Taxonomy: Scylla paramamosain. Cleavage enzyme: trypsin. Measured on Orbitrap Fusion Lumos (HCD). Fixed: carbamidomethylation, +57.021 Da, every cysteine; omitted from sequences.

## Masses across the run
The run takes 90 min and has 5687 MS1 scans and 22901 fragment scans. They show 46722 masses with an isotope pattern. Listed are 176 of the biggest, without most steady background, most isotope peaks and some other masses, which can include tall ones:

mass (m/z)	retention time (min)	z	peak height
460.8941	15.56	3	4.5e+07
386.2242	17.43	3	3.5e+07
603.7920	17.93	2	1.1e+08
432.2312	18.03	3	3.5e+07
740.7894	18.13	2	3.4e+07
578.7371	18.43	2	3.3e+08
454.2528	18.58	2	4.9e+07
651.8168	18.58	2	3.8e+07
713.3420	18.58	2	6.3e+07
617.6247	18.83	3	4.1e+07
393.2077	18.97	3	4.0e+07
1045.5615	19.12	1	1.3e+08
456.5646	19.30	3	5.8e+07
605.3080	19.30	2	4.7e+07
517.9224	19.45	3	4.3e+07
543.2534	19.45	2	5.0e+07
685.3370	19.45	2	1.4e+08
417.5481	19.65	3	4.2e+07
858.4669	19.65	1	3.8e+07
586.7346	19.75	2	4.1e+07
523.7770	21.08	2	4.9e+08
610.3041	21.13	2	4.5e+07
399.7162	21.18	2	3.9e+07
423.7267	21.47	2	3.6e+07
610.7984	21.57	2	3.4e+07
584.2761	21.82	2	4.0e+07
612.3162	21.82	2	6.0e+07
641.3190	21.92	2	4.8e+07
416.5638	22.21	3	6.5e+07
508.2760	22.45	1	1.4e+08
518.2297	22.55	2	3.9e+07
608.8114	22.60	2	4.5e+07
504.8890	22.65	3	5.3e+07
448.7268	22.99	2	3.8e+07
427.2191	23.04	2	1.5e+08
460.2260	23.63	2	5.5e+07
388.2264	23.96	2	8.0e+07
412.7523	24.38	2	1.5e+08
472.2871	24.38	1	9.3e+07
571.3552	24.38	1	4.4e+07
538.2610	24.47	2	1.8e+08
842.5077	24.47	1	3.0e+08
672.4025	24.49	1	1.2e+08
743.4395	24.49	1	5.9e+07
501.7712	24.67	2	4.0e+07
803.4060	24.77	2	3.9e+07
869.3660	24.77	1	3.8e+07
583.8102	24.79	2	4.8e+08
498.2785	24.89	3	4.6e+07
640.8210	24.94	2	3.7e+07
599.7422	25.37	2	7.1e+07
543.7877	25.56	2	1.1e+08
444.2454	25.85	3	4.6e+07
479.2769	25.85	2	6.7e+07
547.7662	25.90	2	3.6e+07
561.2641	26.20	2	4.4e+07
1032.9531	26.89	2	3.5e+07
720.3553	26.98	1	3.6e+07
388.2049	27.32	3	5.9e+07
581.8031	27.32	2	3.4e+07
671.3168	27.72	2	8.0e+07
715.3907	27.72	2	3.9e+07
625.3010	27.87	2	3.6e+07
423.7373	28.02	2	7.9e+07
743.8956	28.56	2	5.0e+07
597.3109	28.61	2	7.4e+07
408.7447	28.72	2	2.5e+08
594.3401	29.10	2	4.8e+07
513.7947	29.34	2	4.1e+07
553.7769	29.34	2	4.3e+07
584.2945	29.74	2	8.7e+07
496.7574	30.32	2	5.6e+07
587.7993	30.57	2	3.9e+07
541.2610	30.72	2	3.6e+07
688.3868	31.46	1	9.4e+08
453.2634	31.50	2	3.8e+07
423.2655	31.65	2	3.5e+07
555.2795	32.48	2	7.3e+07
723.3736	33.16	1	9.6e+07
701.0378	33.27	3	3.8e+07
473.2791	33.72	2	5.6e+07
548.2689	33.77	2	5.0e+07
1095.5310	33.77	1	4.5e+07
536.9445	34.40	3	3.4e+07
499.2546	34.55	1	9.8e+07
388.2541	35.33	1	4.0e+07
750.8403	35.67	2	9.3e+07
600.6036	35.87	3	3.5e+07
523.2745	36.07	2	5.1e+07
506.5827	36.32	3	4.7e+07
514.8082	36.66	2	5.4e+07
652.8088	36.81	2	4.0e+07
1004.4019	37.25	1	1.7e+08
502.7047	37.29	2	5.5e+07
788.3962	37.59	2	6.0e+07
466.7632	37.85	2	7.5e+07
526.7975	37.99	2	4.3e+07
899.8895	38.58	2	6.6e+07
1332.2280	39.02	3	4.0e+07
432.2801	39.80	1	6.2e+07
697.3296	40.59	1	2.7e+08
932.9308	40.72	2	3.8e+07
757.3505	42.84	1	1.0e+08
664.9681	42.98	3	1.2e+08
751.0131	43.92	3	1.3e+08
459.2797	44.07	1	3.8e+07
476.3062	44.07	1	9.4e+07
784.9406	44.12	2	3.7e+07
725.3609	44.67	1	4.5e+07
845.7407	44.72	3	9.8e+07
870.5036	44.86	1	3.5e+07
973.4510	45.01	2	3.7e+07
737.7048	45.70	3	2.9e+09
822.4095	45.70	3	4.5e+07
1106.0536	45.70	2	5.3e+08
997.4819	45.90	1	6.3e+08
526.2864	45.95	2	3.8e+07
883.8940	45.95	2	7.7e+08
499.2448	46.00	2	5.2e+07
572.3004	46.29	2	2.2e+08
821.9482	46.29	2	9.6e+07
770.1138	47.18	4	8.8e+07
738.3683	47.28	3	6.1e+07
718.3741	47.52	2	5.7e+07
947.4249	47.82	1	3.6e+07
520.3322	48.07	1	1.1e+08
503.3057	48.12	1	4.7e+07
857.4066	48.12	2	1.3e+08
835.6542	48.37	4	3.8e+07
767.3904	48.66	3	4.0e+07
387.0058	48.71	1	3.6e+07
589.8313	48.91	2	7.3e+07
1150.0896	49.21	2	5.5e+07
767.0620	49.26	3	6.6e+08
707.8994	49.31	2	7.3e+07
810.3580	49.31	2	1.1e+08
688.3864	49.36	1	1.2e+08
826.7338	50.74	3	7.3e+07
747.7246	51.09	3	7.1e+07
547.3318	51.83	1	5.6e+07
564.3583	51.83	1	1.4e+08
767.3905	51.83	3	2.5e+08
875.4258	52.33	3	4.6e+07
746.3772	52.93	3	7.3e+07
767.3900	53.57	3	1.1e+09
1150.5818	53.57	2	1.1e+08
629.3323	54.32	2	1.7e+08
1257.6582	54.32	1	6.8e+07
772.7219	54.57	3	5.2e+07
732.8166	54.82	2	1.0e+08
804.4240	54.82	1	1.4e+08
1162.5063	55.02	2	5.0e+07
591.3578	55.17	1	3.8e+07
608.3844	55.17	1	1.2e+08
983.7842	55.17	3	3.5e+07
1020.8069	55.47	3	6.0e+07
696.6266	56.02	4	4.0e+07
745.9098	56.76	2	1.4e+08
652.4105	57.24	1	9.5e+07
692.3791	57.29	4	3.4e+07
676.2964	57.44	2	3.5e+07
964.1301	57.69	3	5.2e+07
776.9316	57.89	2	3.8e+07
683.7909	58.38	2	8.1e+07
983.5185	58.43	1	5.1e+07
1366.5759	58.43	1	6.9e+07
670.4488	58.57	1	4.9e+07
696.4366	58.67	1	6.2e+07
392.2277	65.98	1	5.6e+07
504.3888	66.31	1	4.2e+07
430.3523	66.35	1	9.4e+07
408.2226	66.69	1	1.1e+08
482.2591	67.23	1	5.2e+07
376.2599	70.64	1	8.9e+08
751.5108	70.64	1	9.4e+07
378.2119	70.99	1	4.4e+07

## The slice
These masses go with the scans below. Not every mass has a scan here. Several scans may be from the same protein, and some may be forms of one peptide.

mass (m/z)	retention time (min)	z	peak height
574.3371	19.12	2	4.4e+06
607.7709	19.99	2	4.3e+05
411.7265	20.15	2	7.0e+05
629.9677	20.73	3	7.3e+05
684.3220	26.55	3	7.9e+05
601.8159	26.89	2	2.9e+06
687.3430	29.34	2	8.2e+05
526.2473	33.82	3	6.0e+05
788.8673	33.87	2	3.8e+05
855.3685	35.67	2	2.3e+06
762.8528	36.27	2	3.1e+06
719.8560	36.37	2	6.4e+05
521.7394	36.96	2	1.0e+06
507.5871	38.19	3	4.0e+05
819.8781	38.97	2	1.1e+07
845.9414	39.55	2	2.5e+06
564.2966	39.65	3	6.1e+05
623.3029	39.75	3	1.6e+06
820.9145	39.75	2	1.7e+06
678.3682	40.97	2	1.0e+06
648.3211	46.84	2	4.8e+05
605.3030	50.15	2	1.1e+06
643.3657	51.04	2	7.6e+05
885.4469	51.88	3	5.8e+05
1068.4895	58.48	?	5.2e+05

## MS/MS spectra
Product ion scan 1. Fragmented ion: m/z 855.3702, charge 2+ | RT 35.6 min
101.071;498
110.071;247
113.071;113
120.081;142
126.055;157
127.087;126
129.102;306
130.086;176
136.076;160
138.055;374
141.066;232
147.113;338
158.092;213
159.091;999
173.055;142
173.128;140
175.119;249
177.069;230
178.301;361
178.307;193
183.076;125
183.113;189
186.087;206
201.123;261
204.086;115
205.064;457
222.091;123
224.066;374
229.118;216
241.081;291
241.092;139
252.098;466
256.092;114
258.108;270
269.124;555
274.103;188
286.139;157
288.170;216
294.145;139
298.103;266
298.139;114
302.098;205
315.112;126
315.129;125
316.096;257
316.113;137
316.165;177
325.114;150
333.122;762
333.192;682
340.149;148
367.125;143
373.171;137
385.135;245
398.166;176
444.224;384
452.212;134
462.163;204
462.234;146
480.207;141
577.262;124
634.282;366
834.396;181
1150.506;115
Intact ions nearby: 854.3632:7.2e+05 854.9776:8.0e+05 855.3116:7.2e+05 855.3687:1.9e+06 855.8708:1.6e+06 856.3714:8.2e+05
Peptide: M[Oxidation]GQEVEADSLGDEWK
Posterior probability: 99%
Next best: nothing close
Fragment annotation: 147.113 -> y1; 333.192 -> y2; 462.234 -> y3; 577.262 -> y4; 634.282 -> y5; 834.396 -> y7; 205.064 -> b2; 333.122 -> b3; 462.163 -> b4; 129.102 -> y1-H2O; 130.086 -> y1-NH3; 316.165 -> y2-NH3; 444.224 -> y3-H2O; 141.066 -> b2-CH4SO; 269.124 -> b3-CH4SO; 315.112 -> b3-H2O; 316.096 -> b3-NH3; 398.166 -> b4-CH4SO; 177.069 -> a2; 256.092 -> int. ADS-H2O; 274.103 -> int. ADS; 286.139 -> int. LGD; 298.103 -> int. EAD-H2O; 302.098 -> int. GDE; 315.129 -> int. GQE; 316.113 -> int. EAD; 373.171 -> int. DSLG; 101.071 -> imm Q; 159.091 -> imm W

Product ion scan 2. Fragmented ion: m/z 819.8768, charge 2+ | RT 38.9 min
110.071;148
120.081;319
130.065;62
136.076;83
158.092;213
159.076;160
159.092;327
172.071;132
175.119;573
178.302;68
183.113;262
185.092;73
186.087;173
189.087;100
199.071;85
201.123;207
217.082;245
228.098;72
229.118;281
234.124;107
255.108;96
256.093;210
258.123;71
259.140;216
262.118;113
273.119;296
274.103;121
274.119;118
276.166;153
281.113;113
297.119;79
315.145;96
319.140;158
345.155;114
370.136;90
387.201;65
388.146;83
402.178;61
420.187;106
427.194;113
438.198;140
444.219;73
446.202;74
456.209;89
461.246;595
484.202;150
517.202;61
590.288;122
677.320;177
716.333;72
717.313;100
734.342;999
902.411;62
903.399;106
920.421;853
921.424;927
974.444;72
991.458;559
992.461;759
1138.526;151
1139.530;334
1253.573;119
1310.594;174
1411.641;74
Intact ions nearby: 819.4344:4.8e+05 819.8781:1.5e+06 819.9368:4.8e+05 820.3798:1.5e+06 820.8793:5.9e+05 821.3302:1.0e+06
Peptide: LDTGNFAWGSEGQTR
Posterior probability: 99%
Next best: nothing close
Fragment annotation: 175.119 -> y1; 276.166 -> y2; 461.246 -> y4; 590.288 -> y5; 677.320 -> y6; 734.342 -> y7; 920.421 -> y8; 991.458 -> y9; 1138.526 -> y10; 229.118 -> b2; 158.092 -> y1-NH3; 259.140 -> y2-NH3; 387.201 -> y3-NH3; 444.219 -> y4-NH3; 716.333 -> y7-H2O; 717.313 -> y7-NH3; 902.411 -> y8-H2O; 903.399 -> y8-NH3; 484.202 -> b5-NH3; 201.123 -> a2; 159.076 -> int. TG; 172.071 -> int. GN; 186.087 -> int. GQ; 189.087 -> int. DT-CO; 199.071 -> int. DT-H2O; 217.082 -> int. DT; 234.124 -> int. NF-CO; 255.108 -> int. TGN-H2O; 256.093 -> int. DTG-H2O; 258.123 -> int. AW; 262.118 -> int. NF; 273.119 -> int. TGN; 274.103 -> int. DTG; 315.145 -> int. AWG; 319.140 -> int. GNF; 388.146 -> int. DTGN; 402.178 -> int. AWGS; 420.187 -> int. TGNF; 120.081 -> imm F; 159.092 -> imm W; 921.424 -> y8 isotope

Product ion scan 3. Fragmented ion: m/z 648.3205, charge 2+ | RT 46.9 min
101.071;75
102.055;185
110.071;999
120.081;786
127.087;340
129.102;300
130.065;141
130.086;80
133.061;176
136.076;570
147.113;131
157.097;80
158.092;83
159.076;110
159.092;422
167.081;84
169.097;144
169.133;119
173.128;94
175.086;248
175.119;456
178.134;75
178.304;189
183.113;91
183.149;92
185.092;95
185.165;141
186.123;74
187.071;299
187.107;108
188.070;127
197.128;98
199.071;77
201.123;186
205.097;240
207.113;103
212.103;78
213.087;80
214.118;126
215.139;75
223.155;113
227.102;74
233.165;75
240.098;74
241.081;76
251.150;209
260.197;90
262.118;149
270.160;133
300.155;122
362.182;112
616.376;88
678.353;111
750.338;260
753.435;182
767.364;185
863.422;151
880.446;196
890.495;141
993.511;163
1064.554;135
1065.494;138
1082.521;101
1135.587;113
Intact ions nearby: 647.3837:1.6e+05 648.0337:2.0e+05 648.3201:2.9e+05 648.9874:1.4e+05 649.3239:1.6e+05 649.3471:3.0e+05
Peptide: none found

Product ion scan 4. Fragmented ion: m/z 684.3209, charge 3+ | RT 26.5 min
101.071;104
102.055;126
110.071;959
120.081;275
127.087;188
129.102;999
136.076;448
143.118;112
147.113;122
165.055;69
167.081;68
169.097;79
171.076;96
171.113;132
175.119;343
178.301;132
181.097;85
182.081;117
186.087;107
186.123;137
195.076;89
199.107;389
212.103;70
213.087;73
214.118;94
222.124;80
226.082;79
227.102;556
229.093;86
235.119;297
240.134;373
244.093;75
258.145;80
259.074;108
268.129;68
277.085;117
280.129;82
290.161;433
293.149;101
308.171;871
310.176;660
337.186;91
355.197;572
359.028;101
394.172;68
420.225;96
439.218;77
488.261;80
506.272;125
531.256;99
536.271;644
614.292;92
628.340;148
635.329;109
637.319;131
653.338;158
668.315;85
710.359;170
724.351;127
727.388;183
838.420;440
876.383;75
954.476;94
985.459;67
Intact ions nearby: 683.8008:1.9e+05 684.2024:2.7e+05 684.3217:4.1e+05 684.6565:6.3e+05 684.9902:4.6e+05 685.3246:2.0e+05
Peptide: AVHPTFGQM[Oxidation]ENVSTPEKY
Posterior probability: 99%
Next best: nothing close
Fragment annotation: 182.081 -> y1; 310.176 -> y2; 439.218 -> y3; 536.271 -> y4; 637.319 -> y5; 724.351 -> y6; 171.113 -> b2; 308.171 -> b3; 506.272 -> b5; 653.338 -> b6; 710.359 -> b7; 838.420 -> b8; 985.459 -> b9; 293.149 -> y2-NH3; 290.161 -> b3-H2O; 488.261 -> b5-H2O; 635.329 -> b6-H2O; 143.118 -> a2; 181.097 -> int. PT-H2O; 186.087 -> int. GQ; 186.123 -> int. NV-CO; 199.107 -> int. PT; 214.118 -> int. NV; 226.082 -> int. EN-H2O; 227.102 -> int. PE; 235.119 -> int. HP; 240.134 -> int. EK-H2O; 244.093 -> int. EN; 258.145 -> int. EK; 259.074 -> int. M[Oxidation]E-H2O; 277.085 -> int. M[Oxidation]E; 337.186 -> int. PEK-H2O; 355.197 -> int. PEK; 531.256 -> int. PTFGQ; 101.071 -> imm Q; 102.055 -> imm E; 110.071 -> imm H; 120.081 -> imm F; 136.076 -> imm Y

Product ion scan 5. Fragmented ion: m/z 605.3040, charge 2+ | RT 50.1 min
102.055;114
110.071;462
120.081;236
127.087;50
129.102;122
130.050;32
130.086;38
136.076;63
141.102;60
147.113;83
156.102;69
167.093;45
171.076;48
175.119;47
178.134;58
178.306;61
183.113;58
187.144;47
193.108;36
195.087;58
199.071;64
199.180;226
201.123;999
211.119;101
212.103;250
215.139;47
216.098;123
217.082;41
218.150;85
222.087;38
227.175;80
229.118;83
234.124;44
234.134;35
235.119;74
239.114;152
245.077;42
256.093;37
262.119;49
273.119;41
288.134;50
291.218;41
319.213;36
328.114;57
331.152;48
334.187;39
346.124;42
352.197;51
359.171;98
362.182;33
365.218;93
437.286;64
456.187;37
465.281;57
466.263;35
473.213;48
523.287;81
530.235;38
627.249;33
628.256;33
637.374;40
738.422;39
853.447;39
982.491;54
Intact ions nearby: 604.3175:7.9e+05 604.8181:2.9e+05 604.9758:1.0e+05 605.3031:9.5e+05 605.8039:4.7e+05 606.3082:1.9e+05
Peptide: DIEDTLGTFAK
Posterior probability: 99%
Next best: nothing close
Fragment annotation: 147.113 -> y1; 218.150 -> y2; 365.218 -> y3; 466.263 -> y4; 523.287 -> y5; 229.118 -> b2; 129.102 -> y1-H2O; 130.086 -> y1-NH3; 201.123 -> a2; 328.114 -> int. EDT-H2O; 346.124 -> int. EDT; 102.055 -> imm E; 120.081 -> imm F

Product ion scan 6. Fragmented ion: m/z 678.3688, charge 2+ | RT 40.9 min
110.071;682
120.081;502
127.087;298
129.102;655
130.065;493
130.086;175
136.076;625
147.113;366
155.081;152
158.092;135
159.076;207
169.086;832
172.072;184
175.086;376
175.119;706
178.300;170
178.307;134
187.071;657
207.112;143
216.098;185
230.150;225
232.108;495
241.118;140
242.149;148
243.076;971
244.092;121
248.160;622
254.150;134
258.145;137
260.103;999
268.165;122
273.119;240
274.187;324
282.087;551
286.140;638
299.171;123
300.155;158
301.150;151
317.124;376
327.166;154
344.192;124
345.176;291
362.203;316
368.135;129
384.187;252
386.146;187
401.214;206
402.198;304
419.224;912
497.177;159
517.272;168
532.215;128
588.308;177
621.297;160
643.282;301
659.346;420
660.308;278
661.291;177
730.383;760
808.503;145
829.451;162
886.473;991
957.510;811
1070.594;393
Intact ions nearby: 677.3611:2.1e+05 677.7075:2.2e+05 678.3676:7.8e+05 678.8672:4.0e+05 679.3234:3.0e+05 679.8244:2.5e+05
Peptide: DAVLAGVAAAGGEVR
Posterior probability: 99%
Next best: nothing close
Fragment annotation: 175.119 -> y1; 274.187 -> y2; 517.272 -> y5; 588.308 -> y6; 659.346 -> y7; 730.383 -> y8; 829.451 -> y9; 886.473 -> y10; 957.510 -> y11; 1070.594 -> y12; 187.071 -> b2; 286.140 -> b3; 158.092 -> y1-NH3; 159.076 -> a2; 258.145 -> a3; 242.149 -> int. LAG; 244.092 -> int. GGE; 299.171 -> int. AGVA

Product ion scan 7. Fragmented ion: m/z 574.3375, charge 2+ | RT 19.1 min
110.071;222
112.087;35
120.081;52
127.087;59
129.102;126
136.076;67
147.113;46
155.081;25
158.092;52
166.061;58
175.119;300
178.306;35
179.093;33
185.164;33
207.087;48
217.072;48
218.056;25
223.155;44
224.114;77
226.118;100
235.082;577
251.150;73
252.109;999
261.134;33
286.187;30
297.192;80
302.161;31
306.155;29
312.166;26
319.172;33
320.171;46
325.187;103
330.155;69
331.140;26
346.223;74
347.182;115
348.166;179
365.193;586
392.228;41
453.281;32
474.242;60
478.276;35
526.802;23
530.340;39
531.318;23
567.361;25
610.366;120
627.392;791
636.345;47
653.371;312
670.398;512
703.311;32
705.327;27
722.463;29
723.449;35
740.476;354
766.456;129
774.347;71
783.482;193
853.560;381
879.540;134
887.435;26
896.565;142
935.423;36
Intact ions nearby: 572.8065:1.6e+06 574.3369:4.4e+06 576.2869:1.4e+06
Peptide: GHGLIKVNGRP
Posterior probability: 20%
Next best: GGHLIKVNGRP (prob. 10%)
Two adjacent residues could be the other way round.
Fragment annotation, assuming the first: 670.398 -> y6; 783.482 -> y7; 896.565 -> y8; 252.109 -> b3; 365.193 -> b4; 478.276 -> b5; 312.166 -> y3-NH3; 653.371 -> y6-NH3; 766.456 -> y7-NH3; 879.540 -> y8-NH3; 347.182 -> b4-H2O; 224.114 -> a3; 110.071 -> imm H; 112.087 -> imm R-NH3

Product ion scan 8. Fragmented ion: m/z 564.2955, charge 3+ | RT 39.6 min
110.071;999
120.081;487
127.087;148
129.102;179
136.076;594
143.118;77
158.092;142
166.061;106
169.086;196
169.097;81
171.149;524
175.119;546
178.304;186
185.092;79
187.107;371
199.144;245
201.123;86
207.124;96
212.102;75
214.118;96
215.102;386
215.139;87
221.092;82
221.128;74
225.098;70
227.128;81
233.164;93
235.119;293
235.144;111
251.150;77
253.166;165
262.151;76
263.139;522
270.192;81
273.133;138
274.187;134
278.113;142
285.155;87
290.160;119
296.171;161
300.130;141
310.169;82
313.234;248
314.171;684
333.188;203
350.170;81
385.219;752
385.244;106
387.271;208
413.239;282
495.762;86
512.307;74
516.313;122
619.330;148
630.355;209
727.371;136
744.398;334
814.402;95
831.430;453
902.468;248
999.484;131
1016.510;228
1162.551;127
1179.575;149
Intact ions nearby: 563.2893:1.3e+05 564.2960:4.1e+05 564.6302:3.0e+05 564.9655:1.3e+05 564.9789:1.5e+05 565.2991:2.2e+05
Peptide: VVDVVYNASNNELVR
Posterior probability: 99%
Next best: nothing close
Fragment annotation: 175.119 -> y1; 274.187 -> y2; 387.271 -> y3; 516.313 -> y4; 630.355 -> y5; 744.398 -> y6; 831.430 -> y7; 902.468 -> y8; 1016.510 -> y9; 1179.575 -> y10; 199.144 -> b2; 314.171 -> b3; 413.239 -> b4; 512.307 -> b5; 158.092 -> y1-NH3; 727.371 -> y6-NH3; 814.402 -> y7-NH3; 999.484 -> y9-NH3; 1162.551 -> y10-NH3; 171.149 -> a2; 385.244 -> a4; 187.107 -> int. VD-CO; 215.102 -> int. VD; 235.144 -> int. VY-CO; 263.139 -> int. VY; 278.113 -> int. YN; 136.076 -> imm Y

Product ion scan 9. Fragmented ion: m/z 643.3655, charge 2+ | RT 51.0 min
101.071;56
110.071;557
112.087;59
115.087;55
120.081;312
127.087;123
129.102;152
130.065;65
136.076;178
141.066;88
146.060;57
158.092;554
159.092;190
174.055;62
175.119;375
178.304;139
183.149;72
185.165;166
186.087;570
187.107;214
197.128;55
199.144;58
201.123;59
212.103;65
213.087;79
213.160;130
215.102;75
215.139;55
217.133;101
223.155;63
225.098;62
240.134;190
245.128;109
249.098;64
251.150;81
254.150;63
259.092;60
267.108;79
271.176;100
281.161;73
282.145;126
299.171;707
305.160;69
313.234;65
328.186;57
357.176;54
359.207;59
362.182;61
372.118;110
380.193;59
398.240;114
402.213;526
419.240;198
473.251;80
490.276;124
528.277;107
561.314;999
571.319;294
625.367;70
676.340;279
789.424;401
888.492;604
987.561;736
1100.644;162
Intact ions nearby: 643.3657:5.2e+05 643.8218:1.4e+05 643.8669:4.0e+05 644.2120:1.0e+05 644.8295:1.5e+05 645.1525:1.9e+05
Peptide: NAIVVIDAAPFR
Posterior probability: 99%
Next best: nothing close
Fragment annotation: 175.119 -> y1; 419.240 -> y3; 490.276 -> y4; 561.314 -> y5; 676.340 -> y6; 789.424 -> y7; 888.492 -> y8; 987.561 -> y9; 1100.644 -> y10; 186.087 -> b2; 299.171 -> b3; 398.240 -> b4; 305.160 -> y2-NH3; 402.213 -> y3-NH3; 473.251 -> y4-NH3; 281.161 -> b3-H2O; 282.145 -> b3-NH3; 158.092 -> a2; 271.176 -> a3; 185.165 -> int. IV-CO; 199.144 -> int. VV; 213.160 -> int. IV; 217.133 -> int. PF-CO; 240.134 -> int. AAP; 245.128 -> int. PF; 328.186 -> int. VID; 112.087 -> imm R-NH3; 120.081 -> imm F

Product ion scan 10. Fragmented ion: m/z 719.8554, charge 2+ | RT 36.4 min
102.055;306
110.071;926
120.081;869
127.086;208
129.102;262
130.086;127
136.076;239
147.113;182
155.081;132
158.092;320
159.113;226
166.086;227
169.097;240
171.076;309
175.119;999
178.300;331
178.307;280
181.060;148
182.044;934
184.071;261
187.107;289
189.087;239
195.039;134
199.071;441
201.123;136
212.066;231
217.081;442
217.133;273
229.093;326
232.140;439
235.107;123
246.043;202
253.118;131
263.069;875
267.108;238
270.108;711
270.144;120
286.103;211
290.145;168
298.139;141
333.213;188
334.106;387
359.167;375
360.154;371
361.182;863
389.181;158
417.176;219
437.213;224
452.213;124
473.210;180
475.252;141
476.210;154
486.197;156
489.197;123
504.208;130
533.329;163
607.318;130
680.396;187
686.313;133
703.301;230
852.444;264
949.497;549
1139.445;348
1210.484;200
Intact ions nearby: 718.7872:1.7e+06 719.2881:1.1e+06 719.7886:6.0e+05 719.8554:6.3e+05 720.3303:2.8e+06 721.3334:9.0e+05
Peptide: VSESSPGDFSLSVK
Posterior probability: 99%
Next best: nothing close
Fragment annotation: 147.113 -> y1; 333.213 -> y3; 533.329 -> y5; 680.396 -> y6; 852.444 -> y8; 949.497 -> y9; 475.252 -> y9 2+; 187.107 -> b2; 129.102 -> y1-H2O; 130.086 -> y1-NH3; 169.097 -> b2-H2O; 298.139 -> b3-H2O; 159.113 -> a2; 102.055 -> imm E; 120.081 -> imm F

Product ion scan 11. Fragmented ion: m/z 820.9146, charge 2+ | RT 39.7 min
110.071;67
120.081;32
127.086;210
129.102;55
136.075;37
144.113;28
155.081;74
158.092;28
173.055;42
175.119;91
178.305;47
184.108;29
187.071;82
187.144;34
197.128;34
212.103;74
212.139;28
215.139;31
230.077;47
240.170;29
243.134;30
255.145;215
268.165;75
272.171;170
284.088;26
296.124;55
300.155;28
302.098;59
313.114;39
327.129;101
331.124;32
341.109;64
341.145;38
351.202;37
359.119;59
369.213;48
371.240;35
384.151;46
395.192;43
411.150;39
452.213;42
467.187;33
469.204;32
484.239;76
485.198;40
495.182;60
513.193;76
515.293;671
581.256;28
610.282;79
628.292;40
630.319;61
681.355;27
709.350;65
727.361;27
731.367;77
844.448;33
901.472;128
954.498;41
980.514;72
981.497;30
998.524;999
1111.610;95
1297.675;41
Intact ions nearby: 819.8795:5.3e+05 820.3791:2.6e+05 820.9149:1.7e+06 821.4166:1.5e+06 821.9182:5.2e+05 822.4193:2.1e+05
Peptide: [Carbamyl]-KGDGEIPGLTDGSVPR
Posterior probability: 80%
Next best: K[Carbamyl]GDGEIPGLTDGSVPR (prob. 10%)
Same sequence; the site is what is uncertain.
Fragment annotation, assuming the first: 175.119 -> y1; 272.171 -> y2; 371.240 -> y3; 515.293 -> y5; 630.319 -> y6; 731.367 -> y7; 844.448 -> y8; 901.472 -> y9; 998.524 -> y10; 1111.610 -> y11; 1297.675 -> y13; 158.092 -> y1-NH3; 255.145 -> y2-NH3; 980.514 -> y10-H2O; 981.497 -> y10-NH3; 212.103 -> b2-NH3; 327.129 -> b3-NH3; 384.151 -> b4-NH3; 513.193 -> b5-NH3; 144.113 -> a1; 127.086 -> int. PG-CO; 155.081 -> int. PG; 173.055 -> int. GD; 187.071 -> int. GE; 187.144 -> int. LT-CO; 197.128 -> int. VP; 215.139 -> int. LT; 230.077 -> int. GDG; 243.134 -> int. EI; 268.165 -> int. IPG; 284.088 -> int. DGE-H2O; 300.155 -> int. GEI; 302.098 -> int. DGE; 359.119 -> int. GDGE; 369.213 -> int. PGLT; 484.239 -> int. PGLTD

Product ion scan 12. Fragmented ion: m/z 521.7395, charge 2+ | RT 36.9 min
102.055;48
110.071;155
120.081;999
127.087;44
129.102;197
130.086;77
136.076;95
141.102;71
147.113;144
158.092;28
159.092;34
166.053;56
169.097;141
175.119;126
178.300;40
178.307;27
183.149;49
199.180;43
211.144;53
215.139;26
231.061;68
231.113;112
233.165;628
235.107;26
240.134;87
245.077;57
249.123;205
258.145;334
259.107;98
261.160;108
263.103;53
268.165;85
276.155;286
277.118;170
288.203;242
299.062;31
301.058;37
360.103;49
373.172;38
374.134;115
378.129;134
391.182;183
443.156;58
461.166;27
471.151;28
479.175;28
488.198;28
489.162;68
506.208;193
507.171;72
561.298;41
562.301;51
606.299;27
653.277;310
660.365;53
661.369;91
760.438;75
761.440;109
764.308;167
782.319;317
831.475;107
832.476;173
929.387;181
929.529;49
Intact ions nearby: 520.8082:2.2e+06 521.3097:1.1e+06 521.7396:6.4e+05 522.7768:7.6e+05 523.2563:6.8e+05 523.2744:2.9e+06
Peptide: LFEFDDEK
Posterior probability: 99%
Next best: nothing close
Fragment annotation: 147.113 -> y1; 276.155 -> y2; 391.182 -> y3; 506.208 -> y4; 653.277 -> y5; 782.319 -> y6; 929.387 -> y7; 261.160 -> b2; 129.102 -> y1-H2O; 130.086 -> y1-NH3; 258.145 -> y2-H2O; 373.172 -> y3-H2O; 488.198 -> y4-H2O; 764.308 -> y6-H2O; 233.165 -> a2; 231.061 -> int. DD; 235.107 -> int. FD-CO; 245.077 -> int. DE; 249.123 -> int. FE-CO; 259.107 -> int. FE-H2O; 263.103 -> int. FD; 277.118 -> int. FE; 360.103 -> int. DDE; 378.129 -> int. FDD; 507.171 -> int. EFDD; 102.055 -> imm E; 120.081 -> imm F

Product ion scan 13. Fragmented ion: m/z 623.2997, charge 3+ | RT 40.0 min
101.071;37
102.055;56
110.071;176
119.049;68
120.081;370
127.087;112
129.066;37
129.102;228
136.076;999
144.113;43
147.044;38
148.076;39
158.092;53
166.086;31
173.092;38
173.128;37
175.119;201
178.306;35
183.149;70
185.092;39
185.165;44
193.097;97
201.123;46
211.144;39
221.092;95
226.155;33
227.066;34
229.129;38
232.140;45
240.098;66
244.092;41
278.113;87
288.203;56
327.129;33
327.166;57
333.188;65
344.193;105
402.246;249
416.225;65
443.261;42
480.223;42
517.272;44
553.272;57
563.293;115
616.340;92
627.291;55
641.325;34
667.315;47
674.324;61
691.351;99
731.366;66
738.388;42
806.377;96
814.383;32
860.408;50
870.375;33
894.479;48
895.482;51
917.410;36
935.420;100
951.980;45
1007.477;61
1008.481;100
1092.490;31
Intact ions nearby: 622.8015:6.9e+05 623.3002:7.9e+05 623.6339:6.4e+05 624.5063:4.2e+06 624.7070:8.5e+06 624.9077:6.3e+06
Peptide: TAK[Carbamyl]VESPLEDQFM[Oxidation]TGR
Posterior probability: 90%
Next best: nothing close
Fragment annotation: 175.119 -> y1; 232.140 -> y2; 333.188 -> y3; 480.223 -> y4; 627.291 -> y5; 870.375 -> y7; 173.092 -> b2; 344.193 -> b3; 443.261 -> b4; 158.092 -> y1-NH3; 416.225 -> y4-CH4SO; 563.293 -> y5-CH4SO; 691.351 -> y6-CH4SO; 806.377 -> y7-CH4SO; 935.420 -> y8-CH4SO; 327.166 -> b3-NH3; 641.325 -> b6-H2O; 101.071 -> imm Q; 102.055 -> imm E; 120.081 -> imm F

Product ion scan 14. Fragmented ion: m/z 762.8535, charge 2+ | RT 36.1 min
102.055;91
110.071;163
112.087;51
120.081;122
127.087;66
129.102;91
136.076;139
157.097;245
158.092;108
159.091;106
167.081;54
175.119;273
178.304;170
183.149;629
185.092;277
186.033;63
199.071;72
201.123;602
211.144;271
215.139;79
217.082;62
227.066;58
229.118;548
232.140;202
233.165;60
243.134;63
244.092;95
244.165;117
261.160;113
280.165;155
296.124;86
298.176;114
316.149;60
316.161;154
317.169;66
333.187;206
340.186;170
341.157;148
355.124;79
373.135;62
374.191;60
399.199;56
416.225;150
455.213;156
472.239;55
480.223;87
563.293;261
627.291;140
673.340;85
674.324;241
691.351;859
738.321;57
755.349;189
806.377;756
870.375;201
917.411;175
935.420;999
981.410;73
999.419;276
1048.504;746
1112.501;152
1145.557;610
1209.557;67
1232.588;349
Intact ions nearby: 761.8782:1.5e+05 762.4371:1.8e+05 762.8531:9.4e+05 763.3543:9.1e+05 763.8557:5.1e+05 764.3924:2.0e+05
Compared with scan 13, the neutral mass is about 343.18 Da lighter. Recurring here: that scan's y1, y2, y3, y4, y5 and y7.
Peptide: VESPLEDQFM[Oxidation]TGR
Posterior probability: 99%
Next best: nothing close
Fragment annotation: 175.119 -> y1; 232.140 -> y2; 333.187 -> y3; 480.223 -> y4; 627.291 -> y5; 755.349 -> y6; 870.375 -> y7; 999.419 -> y8; 1112.501 -> y9; 1209.557 -> y10; 229.118 -> b2; 316.149 -> b3; 158.092 -> y1-NH3; 316.161 -> y3-NH3; 416.225 -> y4-CH4SO; 563.293 -> y5-CH4SO; 691.351 -> y6-CH4SO; 738.321 -> y6-NH3; 806.377 -> y7-CH4SO; 935.420 -> y8-CH4SO; 981.410 -> y8-H2O; 1048.504 -> y9-CH4SO; 1145.557 -> y10-CH4SO; 1232.588 -> y11-CH4SO; 201.123 -> a2; 280.165 -> int. SPL-H2O; 298.176 -> int. SPL; 340.186 -> int. PLE; 355.124 -> int. EDQ-H2O; 373.135 -> int. EDQ; 455.213 -> int. PLED; 102.055 -> imm E; 112.087 -> imm R-NH3; 120.081 -> imm F

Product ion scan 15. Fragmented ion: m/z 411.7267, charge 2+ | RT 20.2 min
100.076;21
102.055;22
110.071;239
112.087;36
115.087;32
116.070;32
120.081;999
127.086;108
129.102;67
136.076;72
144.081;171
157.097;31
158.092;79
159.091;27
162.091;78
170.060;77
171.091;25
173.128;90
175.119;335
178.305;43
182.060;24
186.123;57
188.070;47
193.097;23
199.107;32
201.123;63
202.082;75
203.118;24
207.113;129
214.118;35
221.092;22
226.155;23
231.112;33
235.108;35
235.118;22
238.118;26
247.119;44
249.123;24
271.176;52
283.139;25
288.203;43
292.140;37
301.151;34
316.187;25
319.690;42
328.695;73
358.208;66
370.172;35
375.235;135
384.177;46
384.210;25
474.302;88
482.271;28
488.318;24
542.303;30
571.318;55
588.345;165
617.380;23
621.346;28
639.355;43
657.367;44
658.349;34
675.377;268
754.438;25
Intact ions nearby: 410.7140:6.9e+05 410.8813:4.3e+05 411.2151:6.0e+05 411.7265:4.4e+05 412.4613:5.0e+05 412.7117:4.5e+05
Peptide: FSNVSIR
Posterior probability: 99%
Next best: nothing close
Fragment annotation: 175.119 -> y1; 288.203 -> y2; 375.235 -> y3; 474.302 -> y4; 588.345 -> y5; 675.377 -> y6; 235.108 -> b2; 158.092 -> y1-NH3; 271.176 -> y2-NH3; 358.208 -> y3-NH3; 571.318 -> y5-NH3; 657.367 -> y6-H2O; 658.349 -> y6-NH3; 207.113 -> a2; 173.128 -> int. SI-CO; 186.123 -> int. NV-CO; 201.123 -> int. SI; 202.082 -> int. SN; 214.118 -> int. NV; 283.139 -> int. SNV-H2O; 301.151 -> int. SNV; 112.087 -> imm R-NH3; 120.081 -> imm F

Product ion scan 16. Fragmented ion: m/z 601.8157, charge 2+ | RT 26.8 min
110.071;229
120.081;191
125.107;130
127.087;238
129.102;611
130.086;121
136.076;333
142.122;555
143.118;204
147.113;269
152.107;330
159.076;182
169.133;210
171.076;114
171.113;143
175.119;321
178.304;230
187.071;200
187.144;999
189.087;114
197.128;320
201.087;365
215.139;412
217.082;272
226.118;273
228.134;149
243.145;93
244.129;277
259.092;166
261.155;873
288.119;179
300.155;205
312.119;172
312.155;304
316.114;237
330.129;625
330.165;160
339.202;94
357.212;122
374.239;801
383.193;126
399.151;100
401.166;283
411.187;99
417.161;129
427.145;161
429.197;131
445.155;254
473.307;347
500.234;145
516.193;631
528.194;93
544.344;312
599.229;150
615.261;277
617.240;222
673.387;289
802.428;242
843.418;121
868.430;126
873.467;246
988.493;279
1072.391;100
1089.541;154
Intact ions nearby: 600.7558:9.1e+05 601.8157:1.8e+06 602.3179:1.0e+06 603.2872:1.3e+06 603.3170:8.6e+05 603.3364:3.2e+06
Peptide: LTDAEEAVLNK
Posterior probability: 99%
Next best: nothing close
Fragment annotation: 147.113 -> y1; 261.155 -> y2; 374.239 -> y3; 473.307 -> y4; 544.344 -> y5; 673.387 -> y6; 802.428 -> y7; 873.467 -> y8; 988.493 -> y9; 1089.541 -> y10; 215.139 -> b2; 330.165 -> b3; 129.102 -> y1-H2O; 130.086 -> y1-NH3; 243.145 -> y2-H2O; 244.129 -> y2-NH3; 357.212 -> y3-NH3; 197.128 -> b2-H2O; 312.155 -> b3-H2O; 383.193 -> b4-H2O; 187.144 -> a2; 288.119 -> int. TDA; 300.155 -> int. EAV; 312.119 -> int. AEE-H2O; 316.114 -> int. DAE; 330.129 -> int. AEE; 401.166 -> int. AEEA; 417.161 -> int. TDAE; 429.197 -> int. EEAV; 445.155 -> int. DAEE

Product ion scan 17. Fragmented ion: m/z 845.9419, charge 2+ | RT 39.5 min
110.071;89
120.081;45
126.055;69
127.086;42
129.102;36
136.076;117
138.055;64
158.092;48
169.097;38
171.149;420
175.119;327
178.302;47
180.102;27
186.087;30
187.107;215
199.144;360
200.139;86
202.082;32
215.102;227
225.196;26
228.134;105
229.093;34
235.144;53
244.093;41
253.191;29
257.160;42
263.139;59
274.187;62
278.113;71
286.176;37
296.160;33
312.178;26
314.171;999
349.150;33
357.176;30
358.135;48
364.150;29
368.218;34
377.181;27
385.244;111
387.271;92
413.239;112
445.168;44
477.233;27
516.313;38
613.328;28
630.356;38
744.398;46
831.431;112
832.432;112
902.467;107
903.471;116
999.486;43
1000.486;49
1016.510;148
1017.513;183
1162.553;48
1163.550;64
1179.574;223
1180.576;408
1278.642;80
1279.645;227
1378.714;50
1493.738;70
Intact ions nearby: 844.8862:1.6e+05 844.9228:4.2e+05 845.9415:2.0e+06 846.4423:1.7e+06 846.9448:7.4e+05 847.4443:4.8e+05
The same neutral mass as scan 8, in a different charge state and at about the same time. Shared peaks include scan 8's y3, y4, y5, y6, y7, y8, y9 and y10.
Peptide: VVDVVYNASNNELVR
Posterior probability: 99%
Next best: nothing close
Fragment annotation: 175.119 -> y1; 274.187 -> y2; 387.271 -> y3; 516.313 -> y4; 630.356 -> y5; 744.398 -> y6; 831.431 -> y7; 902.467 -> y8; 1016.510 -> y9; 1179.574 -> y10; 1278.642 -> y11; 199.144 -> b2; 314.171 -> b3; 413.239 -> b4; 158.092 -> y1-NH3; 257.160 -> y2-NH3; 613.328 -> y5-NH3; 999.486 -> y9-NH3; 1162.553 -> y10-NH3; 296.160 -> b3-H2O; 171.149 -> a2; 286.176 -> a3; 385.244 -> a4; 186.087 -> int. NA; 187.107 -> int. VD-CO; 202.082 -> int. SN; 215.102 -> int. VD; 229.093 -> int. NN; 235.144 -> int. VY-CO; 244.093 -> int. NE; 263.139 -> int. VY; 278.113 -> int. YN; 349.150 -> int. YNA; 357.176 -> int. NEL; 358.135 -> int. NNE; 377.181 -> int. VYN; 445.168 -> int. SNNE; 477.233 -> int. DVVY; 136.076 -> imm Y; 832.432 -> y7 isotope; 903.471 -> y8 isotope; 1000.486 -> y9-NH3 isotope; 1017.513 -> y9 isotope; 1163.550 -> y10-NH3 isotope

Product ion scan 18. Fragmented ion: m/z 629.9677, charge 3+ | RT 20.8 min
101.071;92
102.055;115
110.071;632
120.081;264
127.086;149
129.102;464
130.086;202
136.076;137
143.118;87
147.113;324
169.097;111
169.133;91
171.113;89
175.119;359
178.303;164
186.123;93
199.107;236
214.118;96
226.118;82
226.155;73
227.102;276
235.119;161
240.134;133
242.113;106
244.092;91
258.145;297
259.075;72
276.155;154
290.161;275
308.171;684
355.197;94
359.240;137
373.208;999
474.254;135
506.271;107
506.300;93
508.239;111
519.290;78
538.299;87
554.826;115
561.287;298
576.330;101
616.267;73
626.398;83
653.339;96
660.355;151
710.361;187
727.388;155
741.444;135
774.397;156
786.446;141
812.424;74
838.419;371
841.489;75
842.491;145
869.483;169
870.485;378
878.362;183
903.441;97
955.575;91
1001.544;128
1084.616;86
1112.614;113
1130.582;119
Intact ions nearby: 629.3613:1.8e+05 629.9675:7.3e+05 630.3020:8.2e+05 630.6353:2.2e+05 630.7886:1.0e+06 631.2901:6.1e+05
Against scan 4, the neutral mass is about 163.06 Da lighter. The peaks in common include scan 4's b2, b3, b5, b6, b7 and b8. Moved by the same mass: scan 4's y2 to 147.113 (y1 here), y3 to 276.155 (y2 here), y4 to 373.208 (y3 here), y5 to 474.254 (y4 here), y6 to 561.287 (y5 here).
Peptide: AVHPTFGQM[Oxidation]ENVSTPEK
Posterior probability: 99%
Next best: nothing close
Fragment annotation: 147.113 -> y1; 276.155 -> y2; 373.208 -> y3; 474.254 -> y4; 561.287 -> y5; 660.355 -> y6; 774.397 -> y7; 903.441 -> y8; 171.113 -> b2; 308.171 -> b3; 506.271 -> b5; 653.339 -> b6; 710.361 -> b7; 838.419 -> b8; 129.102 -> y1-H2O; 130.086 -> y1-NH3; 258.145 -> y2-H2O; 355.197 -> y3-H2O; 290.161 -> b3-H2O; 143.118 -> a2; 186.123 -> int. NV-CO; 199.107 -> int. PT; 214.118 -> int. NV; 227.102 -> int. PE; 235.119 -> int. HP; 244.092 -> int. EN; 101.071 -> imm Q; 102.055 -> imm E; 110.071 -> imm H; 120.081 -> imm F

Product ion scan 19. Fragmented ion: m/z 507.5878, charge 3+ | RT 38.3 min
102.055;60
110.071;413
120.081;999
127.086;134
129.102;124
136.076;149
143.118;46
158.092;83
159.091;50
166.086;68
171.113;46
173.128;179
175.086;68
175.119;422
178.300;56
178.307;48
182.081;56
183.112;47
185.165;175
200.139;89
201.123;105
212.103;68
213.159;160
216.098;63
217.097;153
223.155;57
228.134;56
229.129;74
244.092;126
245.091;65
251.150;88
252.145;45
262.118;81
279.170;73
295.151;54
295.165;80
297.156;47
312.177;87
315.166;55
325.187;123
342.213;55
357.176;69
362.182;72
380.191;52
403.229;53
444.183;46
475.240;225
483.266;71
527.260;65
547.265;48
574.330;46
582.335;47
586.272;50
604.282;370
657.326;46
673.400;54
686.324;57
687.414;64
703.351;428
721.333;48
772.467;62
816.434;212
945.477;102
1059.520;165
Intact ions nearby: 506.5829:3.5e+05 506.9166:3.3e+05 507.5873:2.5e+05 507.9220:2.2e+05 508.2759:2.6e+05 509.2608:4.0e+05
Peptide: FNSLNELVEYHR
Posterior probability: 99%
Next best: nothing close
Fragment annotation: 175.119 -> y1; 312.177 -> y2; 475.240 -> y3; 604.282 -> y4; 703.351 -> y5; 816.434 -> y6; 945.477 -> y7; 1059.520 -> y8; 262.118 -> b2; 158.092 -> y1-NH3; 295.151 -> y2-NH3; 586.272 -> y4-H2O; 686.324 -> y5-NH3; 245.091 -> b2-NH3; 173.128 -> int. SL-CO; 183.112 -> int. SL-H2O; 185.165 -> int. LV-CO; 200.139 -> int. LN-CO; 201.123 -> int. SL; 213.159 -> int. LV; 216.098 -> int. NE-CO; 228.134 -> int. LN; 244.092 -> int. NE; 297.156 -> int. NSL-H2O; 315.166 -> int. NSL; 357.176 -> int. LNE; 102.055 -> imm E; 110.071 -> imm H; 120.081 -> imm F; 136.076 -> imm Y

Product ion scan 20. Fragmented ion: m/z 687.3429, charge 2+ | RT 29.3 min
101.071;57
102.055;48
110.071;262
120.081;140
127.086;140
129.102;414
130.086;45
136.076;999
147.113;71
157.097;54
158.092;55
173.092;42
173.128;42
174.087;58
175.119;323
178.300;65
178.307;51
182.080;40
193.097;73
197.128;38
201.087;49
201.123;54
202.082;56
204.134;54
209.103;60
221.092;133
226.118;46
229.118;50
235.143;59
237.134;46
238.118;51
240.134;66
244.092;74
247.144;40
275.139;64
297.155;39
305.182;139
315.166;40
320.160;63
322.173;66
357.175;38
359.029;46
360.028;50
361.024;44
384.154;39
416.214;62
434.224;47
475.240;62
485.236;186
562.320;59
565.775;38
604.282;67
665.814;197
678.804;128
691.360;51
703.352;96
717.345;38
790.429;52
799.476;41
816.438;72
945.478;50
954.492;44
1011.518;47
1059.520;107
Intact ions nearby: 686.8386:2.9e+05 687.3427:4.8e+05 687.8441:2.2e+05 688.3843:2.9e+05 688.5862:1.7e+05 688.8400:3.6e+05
Relative to scan 19, the neutral mass is about 147.07 Da lighter. Recurring here: scan 19's y1, y3, y4, y5, y6, y7 and y8.
Peptide: NSLNELVEYHR
Posterior probability: 99%
Next best: nothing close
Fragment annotation: 175.119 -> y1; 475.240 -> y3; 604.282 -> y4; 703.352 -> y5; 816.438 -> y6; 945.478 -> y7; 1059.520 -> y8; 202.082 -> b2; 315.166 -> b3; 158.092 -> y1-NH3; 297.155 -> b3-H2O; 174.087 -> a2; 357.175 -> int. LNE; 102.055 -> imm E; 110.071 -> imm H; 136.076 -> imm Y

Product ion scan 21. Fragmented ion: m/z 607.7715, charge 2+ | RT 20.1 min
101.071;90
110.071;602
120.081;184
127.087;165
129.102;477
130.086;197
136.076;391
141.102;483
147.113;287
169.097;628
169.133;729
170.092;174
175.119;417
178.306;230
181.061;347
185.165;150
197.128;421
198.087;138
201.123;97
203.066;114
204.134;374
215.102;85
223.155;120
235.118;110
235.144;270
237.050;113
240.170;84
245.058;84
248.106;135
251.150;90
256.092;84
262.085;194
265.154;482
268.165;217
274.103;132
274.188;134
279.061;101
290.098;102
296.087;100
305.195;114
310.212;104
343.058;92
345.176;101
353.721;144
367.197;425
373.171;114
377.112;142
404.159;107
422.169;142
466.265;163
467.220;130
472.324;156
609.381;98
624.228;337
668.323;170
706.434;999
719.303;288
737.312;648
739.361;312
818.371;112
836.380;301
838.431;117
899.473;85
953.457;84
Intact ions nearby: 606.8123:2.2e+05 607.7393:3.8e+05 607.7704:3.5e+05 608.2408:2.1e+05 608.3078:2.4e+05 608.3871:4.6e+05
Peptide: NM[Oxidation]DVASDVYGK
Posterior probability: 99%
Next best: nothing close
Fragment annotation: 147.113 -> y1; 204.134 -> y2; 367.197 -> y3; 466.265 -> y4; 668.323 -> y6; 739.361 -> y7; 838.431 -> y8; 953.457 -> y9; 262.085 -> b2; 377.112 -> b3; 129.102 -> y1-H2O; 130.086 -> y1-NH3; 198.087 -> b2-CH4SO; 245.058 -> b2-NH3; 136.076 -> imm Y

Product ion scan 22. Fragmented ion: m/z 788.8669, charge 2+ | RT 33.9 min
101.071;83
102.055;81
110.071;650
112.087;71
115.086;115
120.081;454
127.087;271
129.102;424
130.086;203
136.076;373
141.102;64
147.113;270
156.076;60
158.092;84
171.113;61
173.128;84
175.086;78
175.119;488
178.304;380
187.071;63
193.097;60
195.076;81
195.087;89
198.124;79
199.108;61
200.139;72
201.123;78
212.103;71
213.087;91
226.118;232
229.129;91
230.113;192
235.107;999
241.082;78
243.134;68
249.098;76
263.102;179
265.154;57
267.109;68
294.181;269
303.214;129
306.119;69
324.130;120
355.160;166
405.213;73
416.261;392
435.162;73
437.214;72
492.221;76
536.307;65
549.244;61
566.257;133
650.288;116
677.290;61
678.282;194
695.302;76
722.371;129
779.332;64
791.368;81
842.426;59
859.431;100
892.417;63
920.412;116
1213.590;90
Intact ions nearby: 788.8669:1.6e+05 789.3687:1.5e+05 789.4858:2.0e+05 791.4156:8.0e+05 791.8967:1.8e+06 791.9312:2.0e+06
Peptide: DFTPQEHGELEFK
Posterior probability: 99%
Next best: nothing close
Fragment annotation: 147.113 -> y1; 294.181 -> y2; 536.307 -> y4; 722.371 -> y6; 859.431 -> y7; 1213.590 -> y10; 263.102 -> b2; 129.102 -> y1-H2O; 130.086 -> y1-NH3; 405.213 -> y3-H2O; 235.107 -> a2; 306.119 -> int. EHG-H2O; 324.130 -> int. EHG; 355.160 -> int. PQE; 437.214 -> int. HGEL; 492.221 -> int. PQEH; 549.244 -> int. PQEHG; 678.282 -> int. PQEHGE; 101.071 -> imm Q; 102.055 -> imm E; 110.071 -> imm H; 120.081 -> imm F

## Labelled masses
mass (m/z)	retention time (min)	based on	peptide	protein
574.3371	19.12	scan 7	GHGLIKVNGRP (only a guess)	Small ribosomal subunit protein uS9 (A0AAW0U011), if the peptide is right
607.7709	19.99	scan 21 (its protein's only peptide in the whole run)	NM[Oxidation]DVASDVYGK	Sulfatase N-terminal domain-containing protein (A0AAW0USB5) (rests on one peptide)
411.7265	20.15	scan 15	FSNVSIR	Small ribosomal subunit protein uS9 (A0AAW0U011)
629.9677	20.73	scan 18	AVHPTFGQM[Oxidation]ENVSTPEK	Heat shock protein family member (D2DSH1)
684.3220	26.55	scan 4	AVHPTFGQM[Oxidation]ENVSTPEKY	Heat shock protein family member (D2DSH1)
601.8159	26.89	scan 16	LTDAEEAVLNK	40S ribosomal protein S8 (A0AAW0U380)
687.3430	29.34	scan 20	NSLNELVEYHR	Protein E(Sev)2B (A0AAW0T046)
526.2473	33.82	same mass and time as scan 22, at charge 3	DFTPQEHGELEFK	Protein E(Sev)2B (A0AAW0T046)
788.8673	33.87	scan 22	DFTPQEHGELEFK	Protein E(Sev)2B (A0AAW0T046)
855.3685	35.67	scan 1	M[Oxidation]GQEVEADSLGDEWK	40S ribosomal protein S6 (A0AAW0TB52)
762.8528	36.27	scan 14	VESPLEDQFM[Oxidation]TGR	40S ribosomal protein S8 (A0AAW0U380)
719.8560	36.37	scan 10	VSESSPGDFSLSVK	Protein E(Sev)2B (A0AAW0T046)
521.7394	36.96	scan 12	LFEFDDEK	40S ribosomal protein S6 (A0AAW0TB52)
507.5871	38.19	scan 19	FNSLNELVEYHR	Protein E(Sev)2B (A0AAW0T046)
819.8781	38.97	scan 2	LDTGNFAWGSEGQTR	40S ribosomal protein S8 (A0AAW0U380)
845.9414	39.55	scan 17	VVDVVYNASNNELVR	40S ribosomal protein S8 (A0AAW0U380)
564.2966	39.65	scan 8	VVDVVYNASNNELVR	40S ribosomal protein S8 (A0AAW0U380)
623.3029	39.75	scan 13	TAK[Carbamyl]VESPLEDQFM[Oxidation]TGR	40S ribosomal protein S8 (A0AAW0U380)
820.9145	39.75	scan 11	[Carbamyl]-KGDGEIPGLTDGSVPR (site uncertain)	40S ribosomal protein S6 (A0AAW0TB52)
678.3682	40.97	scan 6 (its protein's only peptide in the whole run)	DAVLAGVAAAGGEVR	Phosphoacetylglucosamine mutase (A0AAW0UXD3) (rests on one peptide)
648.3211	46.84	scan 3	not assigned	-
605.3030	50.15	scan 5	DIEDTLGTFAK	Heat shock protein family member (D2DSH1)
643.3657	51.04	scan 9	NAIVVIDAAPFR	40S ribosomal protein S8 (A0AAW0U380)
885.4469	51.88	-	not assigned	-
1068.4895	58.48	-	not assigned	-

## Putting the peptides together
- Scans 1, 11 and 12: 3 peptides of 40S ribosomal protein S6 (O3P69_016001, A0AAW0TB52). These scans cover residues 49-56, 66-80 and 150-165 of its 280 residues.
- Scans 2, 8, 9, 13, 14, 16 and 17: 6 peptides of 40S ribosomal protein S8 (O3P69_006801, A0AAW0U380). These scans cover residues 60-74, 78-92, 99-110, 129-139 and 155-170 of its 209 residues.
- Scans 4, 5 and 18: 3 peptides of Heat shock protein family member (D2DSH1). These scans cover residues 67-77 and 93-110 of its 200 residues.
- Scans 10, 19, 20 and 22: 4 peptides of Protein E(Sev)2B (O3P69_008092, A0AAW0T046). These scans cover residues 86-99, 124-135 and 162-174 of its 211 residues.